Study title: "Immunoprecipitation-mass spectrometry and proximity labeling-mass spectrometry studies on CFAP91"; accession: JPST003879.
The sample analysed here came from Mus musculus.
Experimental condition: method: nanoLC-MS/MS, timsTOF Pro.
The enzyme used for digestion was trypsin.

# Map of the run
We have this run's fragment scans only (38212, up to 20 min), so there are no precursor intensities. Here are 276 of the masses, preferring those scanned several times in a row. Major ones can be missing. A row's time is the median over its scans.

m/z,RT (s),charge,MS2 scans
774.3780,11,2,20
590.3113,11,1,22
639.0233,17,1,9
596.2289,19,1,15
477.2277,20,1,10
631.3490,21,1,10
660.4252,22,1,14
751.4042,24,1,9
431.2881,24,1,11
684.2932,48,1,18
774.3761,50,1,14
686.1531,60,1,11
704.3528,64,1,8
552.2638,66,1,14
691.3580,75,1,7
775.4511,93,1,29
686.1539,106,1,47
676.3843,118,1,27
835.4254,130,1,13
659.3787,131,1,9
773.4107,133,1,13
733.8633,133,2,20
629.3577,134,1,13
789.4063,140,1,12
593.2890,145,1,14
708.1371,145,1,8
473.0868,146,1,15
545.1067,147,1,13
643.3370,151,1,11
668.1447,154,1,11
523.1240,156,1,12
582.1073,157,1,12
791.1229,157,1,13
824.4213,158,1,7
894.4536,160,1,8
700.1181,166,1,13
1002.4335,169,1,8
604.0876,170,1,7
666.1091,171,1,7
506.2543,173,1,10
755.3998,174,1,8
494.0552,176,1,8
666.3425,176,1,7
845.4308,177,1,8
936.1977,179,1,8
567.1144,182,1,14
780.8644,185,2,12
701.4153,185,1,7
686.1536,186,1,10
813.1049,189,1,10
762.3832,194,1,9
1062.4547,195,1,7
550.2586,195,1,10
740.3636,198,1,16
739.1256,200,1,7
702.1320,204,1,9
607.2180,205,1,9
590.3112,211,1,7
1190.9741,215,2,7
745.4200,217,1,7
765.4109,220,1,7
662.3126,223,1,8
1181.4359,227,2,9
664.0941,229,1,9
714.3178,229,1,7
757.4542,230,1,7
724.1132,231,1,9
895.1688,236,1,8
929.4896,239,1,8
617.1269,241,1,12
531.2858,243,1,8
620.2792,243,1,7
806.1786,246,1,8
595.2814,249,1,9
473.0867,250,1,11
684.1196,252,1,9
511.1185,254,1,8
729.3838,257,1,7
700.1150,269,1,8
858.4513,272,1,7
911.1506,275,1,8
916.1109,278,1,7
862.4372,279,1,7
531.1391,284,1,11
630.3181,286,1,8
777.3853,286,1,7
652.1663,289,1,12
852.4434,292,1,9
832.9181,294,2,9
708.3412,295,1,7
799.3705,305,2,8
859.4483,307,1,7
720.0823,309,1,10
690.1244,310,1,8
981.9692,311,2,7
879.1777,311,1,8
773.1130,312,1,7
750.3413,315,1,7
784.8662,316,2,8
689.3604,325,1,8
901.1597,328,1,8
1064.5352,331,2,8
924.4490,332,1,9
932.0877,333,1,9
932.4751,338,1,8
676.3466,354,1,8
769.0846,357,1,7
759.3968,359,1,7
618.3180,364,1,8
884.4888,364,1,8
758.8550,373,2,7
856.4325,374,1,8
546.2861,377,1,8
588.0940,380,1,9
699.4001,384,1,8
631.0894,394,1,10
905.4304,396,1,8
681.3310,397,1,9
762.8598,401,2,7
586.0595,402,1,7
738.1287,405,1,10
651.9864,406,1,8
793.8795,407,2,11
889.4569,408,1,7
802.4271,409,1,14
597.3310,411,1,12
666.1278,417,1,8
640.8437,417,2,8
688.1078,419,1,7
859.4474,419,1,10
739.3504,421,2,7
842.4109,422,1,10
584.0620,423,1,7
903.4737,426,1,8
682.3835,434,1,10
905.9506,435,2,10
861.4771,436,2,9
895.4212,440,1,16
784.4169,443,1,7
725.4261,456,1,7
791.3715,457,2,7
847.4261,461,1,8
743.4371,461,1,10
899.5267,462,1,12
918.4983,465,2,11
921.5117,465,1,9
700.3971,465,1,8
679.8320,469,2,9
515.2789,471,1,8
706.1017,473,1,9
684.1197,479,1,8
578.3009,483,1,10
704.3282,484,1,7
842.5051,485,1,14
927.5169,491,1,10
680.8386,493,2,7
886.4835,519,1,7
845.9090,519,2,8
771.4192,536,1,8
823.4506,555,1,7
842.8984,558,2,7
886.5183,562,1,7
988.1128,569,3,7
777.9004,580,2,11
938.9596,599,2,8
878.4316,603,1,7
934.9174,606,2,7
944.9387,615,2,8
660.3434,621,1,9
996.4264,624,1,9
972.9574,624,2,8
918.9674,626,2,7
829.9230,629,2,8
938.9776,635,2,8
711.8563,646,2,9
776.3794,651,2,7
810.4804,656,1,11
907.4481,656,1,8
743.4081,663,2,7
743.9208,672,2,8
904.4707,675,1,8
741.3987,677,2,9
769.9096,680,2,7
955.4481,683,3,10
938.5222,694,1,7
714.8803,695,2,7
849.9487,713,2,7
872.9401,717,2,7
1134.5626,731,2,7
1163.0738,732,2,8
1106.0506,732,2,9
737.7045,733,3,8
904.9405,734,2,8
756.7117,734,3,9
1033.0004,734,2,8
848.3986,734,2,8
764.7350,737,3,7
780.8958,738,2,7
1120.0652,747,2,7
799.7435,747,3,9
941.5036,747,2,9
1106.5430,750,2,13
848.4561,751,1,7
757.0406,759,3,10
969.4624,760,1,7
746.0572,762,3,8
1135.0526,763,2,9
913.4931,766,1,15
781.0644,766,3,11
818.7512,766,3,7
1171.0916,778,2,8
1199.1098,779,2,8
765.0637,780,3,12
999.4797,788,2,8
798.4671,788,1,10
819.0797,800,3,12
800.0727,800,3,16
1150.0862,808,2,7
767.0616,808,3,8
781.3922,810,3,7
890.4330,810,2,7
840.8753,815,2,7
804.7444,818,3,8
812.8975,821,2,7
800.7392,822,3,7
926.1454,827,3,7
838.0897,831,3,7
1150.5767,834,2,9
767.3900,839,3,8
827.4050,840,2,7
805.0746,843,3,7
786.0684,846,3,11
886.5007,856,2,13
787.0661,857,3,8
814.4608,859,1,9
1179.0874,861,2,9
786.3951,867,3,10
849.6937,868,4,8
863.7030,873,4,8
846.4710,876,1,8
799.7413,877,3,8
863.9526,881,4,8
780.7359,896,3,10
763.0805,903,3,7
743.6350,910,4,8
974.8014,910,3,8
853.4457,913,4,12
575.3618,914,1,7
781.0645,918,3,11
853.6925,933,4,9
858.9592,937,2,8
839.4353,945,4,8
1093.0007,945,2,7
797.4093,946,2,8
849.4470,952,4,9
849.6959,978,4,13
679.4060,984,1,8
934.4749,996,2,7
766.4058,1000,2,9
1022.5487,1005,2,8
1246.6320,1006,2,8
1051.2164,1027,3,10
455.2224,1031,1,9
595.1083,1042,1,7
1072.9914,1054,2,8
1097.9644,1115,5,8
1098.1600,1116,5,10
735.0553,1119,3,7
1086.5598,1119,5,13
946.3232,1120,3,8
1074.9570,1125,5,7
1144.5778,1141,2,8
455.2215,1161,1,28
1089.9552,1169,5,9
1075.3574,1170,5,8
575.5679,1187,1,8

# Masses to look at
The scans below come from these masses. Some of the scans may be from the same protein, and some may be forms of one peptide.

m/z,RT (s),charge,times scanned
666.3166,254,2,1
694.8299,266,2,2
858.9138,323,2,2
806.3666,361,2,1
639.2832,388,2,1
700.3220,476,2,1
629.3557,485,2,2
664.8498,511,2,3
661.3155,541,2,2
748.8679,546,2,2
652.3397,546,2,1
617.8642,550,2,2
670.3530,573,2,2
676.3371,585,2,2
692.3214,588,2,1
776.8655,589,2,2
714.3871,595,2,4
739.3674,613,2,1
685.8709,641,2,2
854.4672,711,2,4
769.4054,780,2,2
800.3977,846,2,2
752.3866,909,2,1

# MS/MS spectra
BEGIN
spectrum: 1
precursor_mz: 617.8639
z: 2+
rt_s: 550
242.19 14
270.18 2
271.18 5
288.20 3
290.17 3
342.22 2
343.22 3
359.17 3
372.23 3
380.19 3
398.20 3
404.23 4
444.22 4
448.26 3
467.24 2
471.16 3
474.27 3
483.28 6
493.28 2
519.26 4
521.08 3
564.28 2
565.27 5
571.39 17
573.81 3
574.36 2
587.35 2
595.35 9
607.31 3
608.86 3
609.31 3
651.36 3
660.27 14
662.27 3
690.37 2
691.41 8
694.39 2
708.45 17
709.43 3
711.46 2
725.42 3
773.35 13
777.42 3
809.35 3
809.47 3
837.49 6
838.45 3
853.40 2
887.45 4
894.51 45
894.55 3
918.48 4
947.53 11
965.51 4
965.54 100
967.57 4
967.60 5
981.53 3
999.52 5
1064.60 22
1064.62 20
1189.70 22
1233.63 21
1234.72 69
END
Peptide call: [+57.0215]-LVAGEHGLIIR (prob. 85%)
Fragment ions: 965.54: y9, 1234.72: p, 894.51: y8, 1064.62: y10, 571.39: y5, 708.45: y6, 242.19: a2, 947.53: b9, 837.49: y7, 483.28: y9 2+, 271.18: y2-NH3, 608.86: p-H2O 2+, 474.27: b9 2+, 288.20: y2, 270.18: b2

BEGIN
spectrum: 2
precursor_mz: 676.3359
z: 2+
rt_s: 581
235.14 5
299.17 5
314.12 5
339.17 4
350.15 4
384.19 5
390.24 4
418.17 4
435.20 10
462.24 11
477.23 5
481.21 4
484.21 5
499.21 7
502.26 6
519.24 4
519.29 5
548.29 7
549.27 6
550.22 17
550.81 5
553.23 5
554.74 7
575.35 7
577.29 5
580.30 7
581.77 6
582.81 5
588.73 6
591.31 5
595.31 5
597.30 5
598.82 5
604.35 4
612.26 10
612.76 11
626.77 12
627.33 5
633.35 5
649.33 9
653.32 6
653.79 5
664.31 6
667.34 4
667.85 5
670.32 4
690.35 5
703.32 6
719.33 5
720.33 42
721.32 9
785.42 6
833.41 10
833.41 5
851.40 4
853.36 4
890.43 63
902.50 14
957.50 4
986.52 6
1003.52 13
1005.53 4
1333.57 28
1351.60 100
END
Peptide call: YGQLGLGIDC[+57.0215]QK (prob. 99%)
Fragment ions: 890.43: y8, 720.33: y6, 550.22: y4, 1003.52: y9, 435.20: y3, 703.32: y6-NH3, 502.26: y9 2+, 785.42: b8-NH3, 833.41: y7, 299.17: internal-GQL, 418.17: y3-NH3

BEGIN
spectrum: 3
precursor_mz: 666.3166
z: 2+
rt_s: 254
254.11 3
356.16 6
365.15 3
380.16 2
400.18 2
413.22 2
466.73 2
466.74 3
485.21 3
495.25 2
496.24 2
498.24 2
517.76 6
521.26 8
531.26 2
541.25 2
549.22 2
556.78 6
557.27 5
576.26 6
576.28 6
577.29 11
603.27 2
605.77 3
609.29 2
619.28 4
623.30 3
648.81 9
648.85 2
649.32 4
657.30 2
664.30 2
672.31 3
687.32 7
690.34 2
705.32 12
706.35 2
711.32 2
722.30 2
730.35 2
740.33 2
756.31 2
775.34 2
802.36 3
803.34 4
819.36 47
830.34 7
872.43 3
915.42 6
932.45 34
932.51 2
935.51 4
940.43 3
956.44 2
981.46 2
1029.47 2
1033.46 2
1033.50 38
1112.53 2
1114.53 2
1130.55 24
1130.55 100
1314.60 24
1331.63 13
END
Peptide call: SNPTLNEYHTR (prob. 99%)
Fragment ions: 1130.55: y9, 819.36: y6, 1033.50: y8, 932.45: y7, 705.32: y5, 687.32: y5-H2O, 576.28: y4, 915.42: y7-NH3, 556.78: y9-H2O 2+, 557.27: y9-NH3 2+, 802.36: y6-NH3, 413.22: y3, 657.30: p-H2O 2+, 495.25: b5-H2O, 466.73: y7 2+, 609.29: b6-H2O, 1112.53: y9-H2O, 400.18: b4, 496.24: b5-NH3

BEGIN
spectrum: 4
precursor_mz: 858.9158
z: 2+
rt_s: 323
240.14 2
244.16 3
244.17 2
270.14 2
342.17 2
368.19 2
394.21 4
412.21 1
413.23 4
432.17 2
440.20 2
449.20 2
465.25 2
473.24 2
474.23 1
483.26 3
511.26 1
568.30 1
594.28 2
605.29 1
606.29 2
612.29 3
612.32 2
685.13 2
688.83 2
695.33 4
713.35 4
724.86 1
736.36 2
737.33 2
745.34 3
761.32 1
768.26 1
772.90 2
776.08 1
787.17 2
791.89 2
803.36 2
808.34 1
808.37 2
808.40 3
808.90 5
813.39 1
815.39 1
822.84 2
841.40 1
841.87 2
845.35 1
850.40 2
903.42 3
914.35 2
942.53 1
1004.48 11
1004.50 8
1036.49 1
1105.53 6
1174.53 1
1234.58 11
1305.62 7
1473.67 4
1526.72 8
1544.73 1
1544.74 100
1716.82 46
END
Peptide call: TAPAAAETTNESETVPK (prob. 99%)
Fragment ions: 1544.74: y15, 1716.82: p, 1234.58: y11, 1526.72: y15-H2O, 1004.50: y9, 1305.62: y12, 1105.53: y10, 808.90: y16 2+ isotope, 1473.67: b15, 394.21: b5-H2O, 695.33: b8-H2O, 713.35: b8, 808.40: y16 2+, 483.26: b6, 612.29: b7, 244.17: y2, 688.83: y13 2+, 432.17: internal-TNES, 465.25: b6-H2O, 594.28: b7-H2O, 850.40: p-NH3 2+, 270.14: b3, 240.14: internal-APA, 412.21: b5

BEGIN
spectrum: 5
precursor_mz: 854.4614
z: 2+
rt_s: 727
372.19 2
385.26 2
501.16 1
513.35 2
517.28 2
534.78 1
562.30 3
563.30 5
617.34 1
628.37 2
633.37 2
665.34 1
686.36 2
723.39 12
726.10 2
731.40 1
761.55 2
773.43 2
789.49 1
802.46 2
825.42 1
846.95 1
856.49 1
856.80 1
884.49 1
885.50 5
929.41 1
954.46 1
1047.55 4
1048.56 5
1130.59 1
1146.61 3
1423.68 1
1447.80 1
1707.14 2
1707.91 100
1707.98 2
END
Peptide call: YVWLVYQQDKPLR (prob. 99%)
Fragment ions: 1707.91: p, 723.39: y11 2+, 1048.56: y8 isotope, 1047.55: y8, 562.30: b4, 1146.61: y9, 385.26: y3, 513.35: y4, 628.37: y5, 884.49: y7

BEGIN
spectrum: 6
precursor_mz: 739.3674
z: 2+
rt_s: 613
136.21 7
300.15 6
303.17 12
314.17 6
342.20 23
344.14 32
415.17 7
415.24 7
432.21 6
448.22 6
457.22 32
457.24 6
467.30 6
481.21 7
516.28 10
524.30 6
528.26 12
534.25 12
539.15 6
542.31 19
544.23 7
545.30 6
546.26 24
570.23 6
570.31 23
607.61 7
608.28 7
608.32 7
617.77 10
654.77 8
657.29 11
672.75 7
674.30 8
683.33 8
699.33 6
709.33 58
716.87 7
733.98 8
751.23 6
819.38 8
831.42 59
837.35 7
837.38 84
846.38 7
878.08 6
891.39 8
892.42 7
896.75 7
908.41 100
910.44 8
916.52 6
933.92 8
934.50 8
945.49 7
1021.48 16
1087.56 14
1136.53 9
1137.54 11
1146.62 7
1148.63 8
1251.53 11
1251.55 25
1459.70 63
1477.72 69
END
Peptide call: ILDDLAQYNEAGR (prob. 99%)
Fragment ions: 908.41: y8, 837.38: y7, 1477.72: p, 709.33: y6, 457.22: b4, 1251.55: y11, 546.26: y5, 570.31: b5, 342.20: b3, 542.31: a5, 528.26: y5-H2O, 303.17: y3, 1137.54: y10 isotope, 617.77: y11-NH3 2+, 1136.53: y10, 674.30: y12-NH3 2+, 891.39: y8-NH3, 819.38: y7-H2O, 300.15: internal-DLA, 432.21: y4

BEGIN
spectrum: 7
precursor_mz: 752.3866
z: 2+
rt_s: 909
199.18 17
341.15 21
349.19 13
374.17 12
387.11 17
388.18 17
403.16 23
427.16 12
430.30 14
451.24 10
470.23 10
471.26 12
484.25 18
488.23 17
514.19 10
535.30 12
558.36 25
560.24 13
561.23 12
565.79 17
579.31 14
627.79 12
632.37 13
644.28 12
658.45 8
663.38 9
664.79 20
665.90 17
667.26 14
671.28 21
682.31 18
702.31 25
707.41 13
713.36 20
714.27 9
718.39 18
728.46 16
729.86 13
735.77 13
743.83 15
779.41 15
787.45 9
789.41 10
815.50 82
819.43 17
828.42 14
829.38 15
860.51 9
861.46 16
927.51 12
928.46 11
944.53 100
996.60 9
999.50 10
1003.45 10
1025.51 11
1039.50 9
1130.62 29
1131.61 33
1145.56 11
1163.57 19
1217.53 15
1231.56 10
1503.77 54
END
Peptide call: SSAQWESAVQGLLK (prob. 90%)
Fragment ions: 944.53: y9, 815.50: y8, 1503.77: p, 1130.62: y10, 558.36: y5, 403.16: internal-WES, 671.28: b6-H2O, 728.46: y7, 430.30: y4, 560.24: b5, 374.17: b4, 927.51: y9-NH3

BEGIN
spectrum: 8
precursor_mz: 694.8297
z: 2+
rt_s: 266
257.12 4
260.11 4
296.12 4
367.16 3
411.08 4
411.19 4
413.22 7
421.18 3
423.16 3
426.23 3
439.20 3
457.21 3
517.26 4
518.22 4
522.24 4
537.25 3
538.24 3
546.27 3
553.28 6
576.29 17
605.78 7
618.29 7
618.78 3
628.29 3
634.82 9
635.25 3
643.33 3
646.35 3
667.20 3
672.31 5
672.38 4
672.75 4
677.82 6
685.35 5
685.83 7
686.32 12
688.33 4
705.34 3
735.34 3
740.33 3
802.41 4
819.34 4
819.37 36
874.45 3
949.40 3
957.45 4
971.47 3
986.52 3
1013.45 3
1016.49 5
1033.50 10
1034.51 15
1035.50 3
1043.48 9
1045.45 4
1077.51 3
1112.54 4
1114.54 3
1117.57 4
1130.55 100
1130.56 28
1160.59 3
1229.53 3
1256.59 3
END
Compared with scan 3, the neutral mass is about 57.03 Da heavier. Shared peaks include scan 3's y3, y4, y6, y8 and y9. Moved by the same mass: that scan's b4 to 457.21.
Peptide call: [+57.0215]-SNPTLNEYHTR (prob. 70%)
Fragment ions: 819.37: y6, 1130.56: y9, 576.29: y4, 686.32: p-NH3 2+, 1033.50: y8, 413.22: y3, 685.83: p-H2O 2+, 1016.49: y8-NH3, 517.26: y8 2+, 1112.54: y9-H2O, 439.20: b4-H2O, 705.34: y5, 457.21: b4

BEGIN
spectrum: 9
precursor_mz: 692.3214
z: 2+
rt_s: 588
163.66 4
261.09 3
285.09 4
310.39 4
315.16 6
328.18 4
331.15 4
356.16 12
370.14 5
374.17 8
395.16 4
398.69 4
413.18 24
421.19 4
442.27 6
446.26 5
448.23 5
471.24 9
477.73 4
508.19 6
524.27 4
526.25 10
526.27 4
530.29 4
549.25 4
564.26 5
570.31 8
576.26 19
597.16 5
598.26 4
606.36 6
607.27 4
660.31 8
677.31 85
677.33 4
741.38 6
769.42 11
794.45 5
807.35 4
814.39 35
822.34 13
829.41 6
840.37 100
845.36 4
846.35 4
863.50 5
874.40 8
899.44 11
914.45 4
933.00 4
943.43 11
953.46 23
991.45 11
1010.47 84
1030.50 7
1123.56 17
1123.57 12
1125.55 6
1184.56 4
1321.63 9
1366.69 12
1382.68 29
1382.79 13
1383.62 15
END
Peptide call: EMLGLYTENEGK (prob. 99%)
Fragment ions: 840.37: y7, 677.31: y6, 1010.47: y9, 413.18: b4-H2O, 953.46: y8, 576.26: y5, 1123.56: y10, 356.16: b3-H2O, 374.17: b3, 315.16: y3-H2O, 526.27: b5-H2O, 261.09: b2

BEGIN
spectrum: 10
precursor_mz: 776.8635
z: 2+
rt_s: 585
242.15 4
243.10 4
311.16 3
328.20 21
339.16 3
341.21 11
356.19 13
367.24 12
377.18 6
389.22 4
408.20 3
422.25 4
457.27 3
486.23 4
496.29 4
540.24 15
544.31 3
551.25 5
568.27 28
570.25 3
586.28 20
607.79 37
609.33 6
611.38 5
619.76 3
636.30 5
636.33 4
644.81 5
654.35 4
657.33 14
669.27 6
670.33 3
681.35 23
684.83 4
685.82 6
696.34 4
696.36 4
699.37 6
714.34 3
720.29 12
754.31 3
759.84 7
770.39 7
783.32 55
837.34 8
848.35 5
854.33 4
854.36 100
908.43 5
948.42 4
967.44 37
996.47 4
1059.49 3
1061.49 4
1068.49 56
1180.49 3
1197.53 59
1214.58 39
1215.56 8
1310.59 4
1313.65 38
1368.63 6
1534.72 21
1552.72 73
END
Peptide call: [+57.0215]-AGGIETIANEYSDR (prob. 55%)
Fragment ions: 854.36: y7, 1552.72: p, 1197.53: y10, 1068.49: y9, 783.32: y6, 967.44: y8, 568.27: b6-H2O, 681.35: b7-H2O, 328.20: a4, 586.28: b6, 540.24: y4, 356.19: b4, 837.34: y7-NH3, 770.39: b8, 377.18: y3, 699.37: b7, 669.27: y5, 243.10: b3, 996.47: b10-NH3, 1310.59: y11, 1180.49: y10-NH3, 457.27: internal-IETI

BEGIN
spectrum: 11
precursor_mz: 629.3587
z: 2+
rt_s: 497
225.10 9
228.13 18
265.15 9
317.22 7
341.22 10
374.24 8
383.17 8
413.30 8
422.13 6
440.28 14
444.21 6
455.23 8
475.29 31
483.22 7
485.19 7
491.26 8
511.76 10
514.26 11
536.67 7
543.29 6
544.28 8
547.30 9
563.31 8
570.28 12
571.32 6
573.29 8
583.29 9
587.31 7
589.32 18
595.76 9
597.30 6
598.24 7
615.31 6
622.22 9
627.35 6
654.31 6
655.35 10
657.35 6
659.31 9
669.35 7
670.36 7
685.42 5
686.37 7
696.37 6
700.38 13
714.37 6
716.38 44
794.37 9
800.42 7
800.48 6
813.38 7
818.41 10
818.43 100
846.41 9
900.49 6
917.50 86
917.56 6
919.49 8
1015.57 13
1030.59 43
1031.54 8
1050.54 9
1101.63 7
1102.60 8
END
Peptide call: [+57.0215]-VAIVTGANTGIGK (prob. 85%)
Fragment ions: 818.43: y9, 917.50: y10, 1030.59: y11, 475.29: y5, 228.13: b2, 589.32: y6, 440.28: b4, 341.22: b3, 374.24: y4, 1101.63: y12, 800.42: y9-H2O, 317.22: y3, 571.32: y6-H2O

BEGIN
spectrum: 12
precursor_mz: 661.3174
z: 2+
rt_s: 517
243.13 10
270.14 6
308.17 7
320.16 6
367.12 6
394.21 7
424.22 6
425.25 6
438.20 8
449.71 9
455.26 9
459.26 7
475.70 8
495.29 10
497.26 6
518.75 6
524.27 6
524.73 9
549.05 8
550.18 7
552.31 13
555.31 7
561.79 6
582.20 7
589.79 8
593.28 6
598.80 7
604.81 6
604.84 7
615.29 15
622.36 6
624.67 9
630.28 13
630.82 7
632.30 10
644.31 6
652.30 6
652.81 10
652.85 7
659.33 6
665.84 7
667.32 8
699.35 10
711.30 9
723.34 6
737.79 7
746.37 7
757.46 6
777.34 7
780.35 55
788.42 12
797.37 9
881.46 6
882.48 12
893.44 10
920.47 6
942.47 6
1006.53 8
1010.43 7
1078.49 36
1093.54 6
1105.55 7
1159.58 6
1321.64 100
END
Peptide call: LEADLGC[+57.0215]SLSEK (prob. 90%)
Fragment ions: 780.35: y7, 893.44: y8, 652.81: p-NH3 2+, 723.34: y6, 524.27: b5-H2O, 652.30: p-H2O 2+

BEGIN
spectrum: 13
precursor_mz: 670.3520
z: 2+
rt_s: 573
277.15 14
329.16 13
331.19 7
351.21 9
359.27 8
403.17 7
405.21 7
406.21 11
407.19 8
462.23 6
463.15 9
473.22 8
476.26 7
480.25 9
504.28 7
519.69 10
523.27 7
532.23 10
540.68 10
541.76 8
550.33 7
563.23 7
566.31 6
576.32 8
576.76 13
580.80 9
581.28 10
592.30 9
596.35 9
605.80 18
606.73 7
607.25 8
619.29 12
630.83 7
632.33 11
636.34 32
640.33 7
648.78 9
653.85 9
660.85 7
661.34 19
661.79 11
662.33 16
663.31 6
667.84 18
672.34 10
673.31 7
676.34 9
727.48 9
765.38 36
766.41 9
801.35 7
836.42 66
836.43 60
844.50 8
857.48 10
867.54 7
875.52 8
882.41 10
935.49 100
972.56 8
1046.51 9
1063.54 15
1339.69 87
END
Peptide call: LYQVAEAVYQR (prob. 99%)
Fragment ions: 935.49: y8, 1339.69: p, 836.43: y7, 765.38: y6, 636.34: y5, 661.34: p-H2O 2+, 1063.54: y9, 277.15: b2, 1046.51: y9-NH3, 504.28: b4, 405.21: b3, 523.27: y9-H2O 2+

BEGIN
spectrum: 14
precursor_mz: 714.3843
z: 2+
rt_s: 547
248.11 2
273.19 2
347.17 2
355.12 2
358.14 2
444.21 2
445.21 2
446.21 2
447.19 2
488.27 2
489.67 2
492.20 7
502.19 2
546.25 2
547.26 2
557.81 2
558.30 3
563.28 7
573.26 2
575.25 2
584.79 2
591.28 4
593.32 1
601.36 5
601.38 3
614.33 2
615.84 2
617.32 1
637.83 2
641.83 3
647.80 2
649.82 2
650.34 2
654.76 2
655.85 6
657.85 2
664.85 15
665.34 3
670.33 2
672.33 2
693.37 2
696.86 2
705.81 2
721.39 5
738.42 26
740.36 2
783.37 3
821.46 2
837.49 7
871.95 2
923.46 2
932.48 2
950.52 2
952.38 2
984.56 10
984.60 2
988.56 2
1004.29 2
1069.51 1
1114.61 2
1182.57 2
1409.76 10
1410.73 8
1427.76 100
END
Peptide call: VTNEFVHINNLK (prob. 99%)
Fragment ions: 1427.76: p, 738.42: y6, 664.85: y11 2+, 984.56: y8, 492.20: internal-TNEF, 837.49: y7, 655.85: y11-H2O 2+, 601.36: y5, 721.39: y6-NH3, 591.28: b5, 573.26: b5-H2O, 444.21: b4, 584.79: b10 2+, 672.33: b6-H2O, 614.33: y10 2+, 923.46: b8-NH3

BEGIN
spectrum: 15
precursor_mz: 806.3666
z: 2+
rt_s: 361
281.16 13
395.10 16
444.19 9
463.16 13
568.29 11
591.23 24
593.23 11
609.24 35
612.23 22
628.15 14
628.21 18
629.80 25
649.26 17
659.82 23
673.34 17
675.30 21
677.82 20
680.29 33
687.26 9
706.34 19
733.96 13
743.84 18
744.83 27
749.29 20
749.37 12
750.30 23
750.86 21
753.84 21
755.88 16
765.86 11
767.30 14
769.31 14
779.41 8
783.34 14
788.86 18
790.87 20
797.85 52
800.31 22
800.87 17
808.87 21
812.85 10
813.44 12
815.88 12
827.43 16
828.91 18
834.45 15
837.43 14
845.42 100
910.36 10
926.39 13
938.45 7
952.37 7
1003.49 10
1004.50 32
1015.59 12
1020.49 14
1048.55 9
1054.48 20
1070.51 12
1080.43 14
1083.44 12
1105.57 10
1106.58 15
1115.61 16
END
Peptide call: SC[+57.0215]M[+15.9949]LTGTPESVQSAK (prob. 90%)
Fragment ions: 845.42: y8, 797.85: p-NH3 2+, 609.24: b5, 591.23: b5-H2O, 753.84: y14-H2O 2+, 749.29: b7-H2O, 395.10: b3, 827.43: y8-H2O, 767.30: b7, 1080.43: b10, 1003.49: y10

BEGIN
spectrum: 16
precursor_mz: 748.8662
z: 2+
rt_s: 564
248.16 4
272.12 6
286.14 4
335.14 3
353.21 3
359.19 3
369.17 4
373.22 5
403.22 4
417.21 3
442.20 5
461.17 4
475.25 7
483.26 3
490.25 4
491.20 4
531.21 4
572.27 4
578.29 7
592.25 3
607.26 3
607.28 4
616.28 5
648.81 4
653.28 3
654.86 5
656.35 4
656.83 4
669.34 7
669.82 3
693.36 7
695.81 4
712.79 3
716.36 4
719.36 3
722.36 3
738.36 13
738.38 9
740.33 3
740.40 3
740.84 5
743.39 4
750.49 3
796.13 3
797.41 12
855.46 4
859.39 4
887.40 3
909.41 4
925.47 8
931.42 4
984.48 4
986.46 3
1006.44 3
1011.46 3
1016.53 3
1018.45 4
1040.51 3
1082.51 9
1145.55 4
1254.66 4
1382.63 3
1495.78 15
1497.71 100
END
Peptide call: NQDTLQGGPYYLK (prob. 90%)
Fragment ions: 797.41: y7, 925.47: y8, 1254.66: y11, 572.27: b5, 740.33: b7-NH3, 740.40: y6

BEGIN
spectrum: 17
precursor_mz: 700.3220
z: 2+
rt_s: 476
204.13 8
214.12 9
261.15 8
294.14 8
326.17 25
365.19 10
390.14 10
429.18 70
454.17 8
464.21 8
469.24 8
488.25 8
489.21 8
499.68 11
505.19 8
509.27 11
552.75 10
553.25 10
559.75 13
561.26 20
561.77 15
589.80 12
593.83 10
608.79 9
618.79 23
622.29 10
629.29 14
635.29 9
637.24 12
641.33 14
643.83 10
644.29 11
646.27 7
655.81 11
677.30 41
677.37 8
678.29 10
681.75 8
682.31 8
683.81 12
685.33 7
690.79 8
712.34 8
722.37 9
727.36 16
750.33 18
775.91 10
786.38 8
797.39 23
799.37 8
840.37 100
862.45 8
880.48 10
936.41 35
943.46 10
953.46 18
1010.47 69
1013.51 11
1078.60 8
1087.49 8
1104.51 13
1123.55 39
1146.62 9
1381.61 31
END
Compared with scan 9, this peptide measures about 16.00 Da heavier. Recurring here: that scan's y6, y7, y8, y9 and y10.
Peptide call: EM[+15.9949]LGLYTENEGK (prob. 99%)
Fragment ions: 840.37: y7, 429.18: b4-H2O, 1010.47: y9, 677.30: y6, 1123.55: y10, 936.41: y8-NH3, 326.17: b3-CH4SO, 953.46: y8, 204.13: y2

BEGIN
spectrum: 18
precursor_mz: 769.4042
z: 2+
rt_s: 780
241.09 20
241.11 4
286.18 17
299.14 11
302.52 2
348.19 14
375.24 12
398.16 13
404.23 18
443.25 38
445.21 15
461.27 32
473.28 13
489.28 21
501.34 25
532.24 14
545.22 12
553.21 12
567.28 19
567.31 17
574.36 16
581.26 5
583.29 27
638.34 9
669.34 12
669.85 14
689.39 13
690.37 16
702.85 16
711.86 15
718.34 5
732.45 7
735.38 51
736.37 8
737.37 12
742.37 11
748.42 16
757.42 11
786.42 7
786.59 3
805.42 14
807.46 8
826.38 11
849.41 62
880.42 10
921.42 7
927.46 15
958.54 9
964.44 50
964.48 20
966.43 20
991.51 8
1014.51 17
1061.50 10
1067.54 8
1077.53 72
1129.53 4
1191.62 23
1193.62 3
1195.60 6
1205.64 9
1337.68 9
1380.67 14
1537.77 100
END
Peptide call: VTFLLDNPAYQTR (prob. 99%)
Fragment ions: 1077.53: y9, 849.41: y7, 735.38: y6, 964.44: y8, 461.27: b4, 567.28: y4, 404.23: y3, 574.36: b5, 348.19: b3, 398.16: internal-DNPA, 689.39: b6, 669.34: y11 2+, 1337.68: y11, 786.42: b7-NH3, 718.34: y6-NH3

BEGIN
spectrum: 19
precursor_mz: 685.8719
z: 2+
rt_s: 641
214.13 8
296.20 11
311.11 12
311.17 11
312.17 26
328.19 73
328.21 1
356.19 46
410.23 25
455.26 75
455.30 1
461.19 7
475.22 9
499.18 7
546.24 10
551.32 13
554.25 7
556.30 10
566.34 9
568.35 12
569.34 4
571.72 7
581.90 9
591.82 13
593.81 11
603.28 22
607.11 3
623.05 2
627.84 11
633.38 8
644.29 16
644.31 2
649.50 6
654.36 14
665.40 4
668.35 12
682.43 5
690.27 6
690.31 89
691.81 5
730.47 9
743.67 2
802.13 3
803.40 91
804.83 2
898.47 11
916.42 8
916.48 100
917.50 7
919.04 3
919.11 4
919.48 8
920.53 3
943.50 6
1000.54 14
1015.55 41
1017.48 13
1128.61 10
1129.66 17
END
Peptide call: [+57.0215]-ANLVLLSGANEGR (prob. 65%)
Fragment ions: 916.48: y9, 803.40: y8, 690.31: y7, 455.26: b4, 356.19: b3, 1015.55: y10, 603.28: y6, 551.32: b5-NH3, 568.35: b5, 898.47: y9-H2O, 556.30: y11-NH3 2+, 475.22: y4

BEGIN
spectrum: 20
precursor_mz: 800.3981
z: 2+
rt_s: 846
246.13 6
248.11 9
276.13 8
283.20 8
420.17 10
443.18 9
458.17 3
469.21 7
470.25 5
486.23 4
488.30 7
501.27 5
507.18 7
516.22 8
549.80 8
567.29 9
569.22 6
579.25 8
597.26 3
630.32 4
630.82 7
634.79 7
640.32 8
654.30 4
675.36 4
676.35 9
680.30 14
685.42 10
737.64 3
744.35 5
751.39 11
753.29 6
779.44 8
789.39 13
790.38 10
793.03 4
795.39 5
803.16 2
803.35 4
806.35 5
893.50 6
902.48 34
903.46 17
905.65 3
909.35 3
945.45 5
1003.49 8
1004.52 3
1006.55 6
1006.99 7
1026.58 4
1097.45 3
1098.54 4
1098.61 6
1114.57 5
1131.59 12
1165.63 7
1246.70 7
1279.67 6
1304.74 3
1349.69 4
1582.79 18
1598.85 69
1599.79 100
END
Peptide call: YSAFQTLDGEIDLK (prob. 90%)
Fragment ions: 1599.79: p, 902.48: y8, 680.30: b6-H2O, 789.39: y7, 1131.59: y10, 579.25: b5-H2O, 630.82: y11-H2O 2+, 469.21: b4, 488.30: y4, 1114.57: y10-NH3, 1349.69: y12, 675.36: y12 2+, 597.26: b5

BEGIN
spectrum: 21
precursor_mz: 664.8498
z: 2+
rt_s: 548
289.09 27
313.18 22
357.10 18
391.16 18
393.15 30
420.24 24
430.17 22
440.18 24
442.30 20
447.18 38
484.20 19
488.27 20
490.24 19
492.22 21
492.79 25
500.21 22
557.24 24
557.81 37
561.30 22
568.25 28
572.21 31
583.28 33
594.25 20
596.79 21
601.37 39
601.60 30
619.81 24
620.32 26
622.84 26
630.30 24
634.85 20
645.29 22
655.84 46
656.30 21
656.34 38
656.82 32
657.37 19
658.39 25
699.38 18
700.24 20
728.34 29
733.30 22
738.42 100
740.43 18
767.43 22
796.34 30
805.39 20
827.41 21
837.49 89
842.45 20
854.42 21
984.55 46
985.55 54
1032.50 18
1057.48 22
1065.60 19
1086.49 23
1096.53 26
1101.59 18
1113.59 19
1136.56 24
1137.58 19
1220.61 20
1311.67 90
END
Against scan 14, this peptide measures about 99.07 Da lighter. Shared peaks include scan 14's y5, y6, y7 and y8.
Peptide call: TNEFVHINNLK (prob. 99%)
Fragment ions: 738.42: y6, 837.49: y7, 985.55: y8 isotope, 655.84: p-H2O 2+, 984.55: y8, 601.37: y5, 656.34: p-NH3 2+, 583.28: b10-NH3 2+, 728.34: b6, 492.79: y8 2+, 1113.59: y9

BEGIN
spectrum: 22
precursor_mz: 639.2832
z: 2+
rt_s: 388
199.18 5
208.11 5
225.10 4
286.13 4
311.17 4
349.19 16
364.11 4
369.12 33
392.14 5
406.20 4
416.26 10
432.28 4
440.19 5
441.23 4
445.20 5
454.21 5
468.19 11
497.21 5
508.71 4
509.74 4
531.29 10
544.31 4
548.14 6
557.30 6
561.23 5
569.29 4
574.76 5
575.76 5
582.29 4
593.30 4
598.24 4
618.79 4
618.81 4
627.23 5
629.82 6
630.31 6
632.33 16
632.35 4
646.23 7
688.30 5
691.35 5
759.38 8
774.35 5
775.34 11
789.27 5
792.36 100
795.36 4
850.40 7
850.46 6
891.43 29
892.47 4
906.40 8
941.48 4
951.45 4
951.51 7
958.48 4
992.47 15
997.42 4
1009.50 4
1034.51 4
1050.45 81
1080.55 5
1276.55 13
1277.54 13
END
Peptide call: EPC[+57.0215]VC[+57.0215]TDLQR (prob. 99%)
Fragment ions: 792.36: y6, 369.12: b3-H2O, 891.43: y7, 632.33: y5, 468.19: b4-H2O, 775.34: y6-NH3, 416.26: y3, 531.29: y4, 646.23: b5, 774.35: y6-H2O, 574.76: y9 2+

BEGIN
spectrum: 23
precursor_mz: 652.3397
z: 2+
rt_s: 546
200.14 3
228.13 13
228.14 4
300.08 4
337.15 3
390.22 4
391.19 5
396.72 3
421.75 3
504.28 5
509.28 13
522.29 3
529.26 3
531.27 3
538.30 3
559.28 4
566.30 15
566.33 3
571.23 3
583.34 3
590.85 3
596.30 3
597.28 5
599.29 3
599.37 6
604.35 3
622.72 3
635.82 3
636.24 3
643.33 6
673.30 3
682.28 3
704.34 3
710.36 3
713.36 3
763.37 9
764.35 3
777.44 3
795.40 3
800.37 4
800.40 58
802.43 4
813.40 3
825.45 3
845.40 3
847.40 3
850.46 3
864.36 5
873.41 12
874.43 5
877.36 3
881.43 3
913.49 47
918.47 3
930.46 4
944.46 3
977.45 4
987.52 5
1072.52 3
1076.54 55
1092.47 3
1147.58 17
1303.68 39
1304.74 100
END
Peptide call: [+57.0215]-VAYISFGPHAGK (prob. 70%)
Fragment ions: 800.40: y8, 1076.54: y10, 913.49: y9, 1303.68: p, 1147.58: y11, 566.30: y6, 228.13: b2, 509.28: y5, 643.33: p-H2O 2+, 504.28: b4, 795.40: b7

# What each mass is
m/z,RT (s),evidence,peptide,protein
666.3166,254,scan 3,SNPTLNEYHTR,Apoa1
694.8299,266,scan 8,[+57.0215]-SNPTLNEYHTR (uncertain),"Apoa1, if the peptide is right"
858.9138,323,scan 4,TAPAAAETTNESETVPK,Ccp110
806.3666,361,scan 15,SC[+57.0215]M[+15.9949]LTGTPESVQSAK,Fubp1
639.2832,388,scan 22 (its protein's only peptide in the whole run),EPC[+57.0215]VC[+57.0215]TDLQR,Tpi1 (rests on one peptide)
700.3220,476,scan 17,EM[+15.9949]LGLYTENEGK,a variant or close relative of Hspa4
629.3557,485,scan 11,[+57.0215]-VAIVTGANTGIGK,Rdh11
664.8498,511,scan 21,TNEFVHINNLK,Ppp6c
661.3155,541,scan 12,LEADLGC[+57.0215]SLSEK,Golga4
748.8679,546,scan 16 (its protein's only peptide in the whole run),NQDTLQGGPYYLK,Usp40 (rests on one peptide)
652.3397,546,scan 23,[+57.0215]-VAYISFGPHAGK (uncertain),"Rpl14, if the peptide is right"
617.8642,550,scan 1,[+57.0215]-LVAGEHGLIIR,Nrdc
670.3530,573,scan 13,LYQVAEAVYQR,Izumo4
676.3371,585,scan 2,YGQLGLGIDC[+57.0215]QK,Herc4
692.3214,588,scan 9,EMLGLYTENEGK,a variant or close relative of Hspa4
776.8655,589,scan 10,[+57.0215]-AGGIETIANEYSDR (uncertain),"Hspa4, if the peptide is right"
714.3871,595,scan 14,VTNEFVHINNLK,Ppp6c
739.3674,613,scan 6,ILDDLAQYNEAGR,Cfap61
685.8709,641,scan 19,[+57.0215]-ANLVLLSGANEGR (uncertain),"Nrdc, if the peptide is right"
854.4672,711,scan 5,YVWLVYQQDKPLR,Pbp2
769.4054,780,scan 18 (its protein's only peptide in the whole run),VTFLLDNPAYQTR,Ift70a1 (rests on one peptide)
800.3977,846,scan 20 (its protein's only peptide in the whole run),YSAFQTLDGEIDLK,Ift43 (rests on one peptide)
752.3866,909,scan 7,SSAQWESAVQGLLK,Izumo4

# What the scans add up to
- Scans 7 and 13: 2 peptides of Izumo sperm-egg fusion protein 4 (Izumo4, D3Z690). These scans cover residues 86-96 and 168-181 of its 227 residues.
- Scans 14 and 21: 2 peptides of Serine/threonine-protein phosphatase 6 catalytic subunit (Ppp6c, Q9CQR6). These scans cover residues 220-231 of its 305 residues.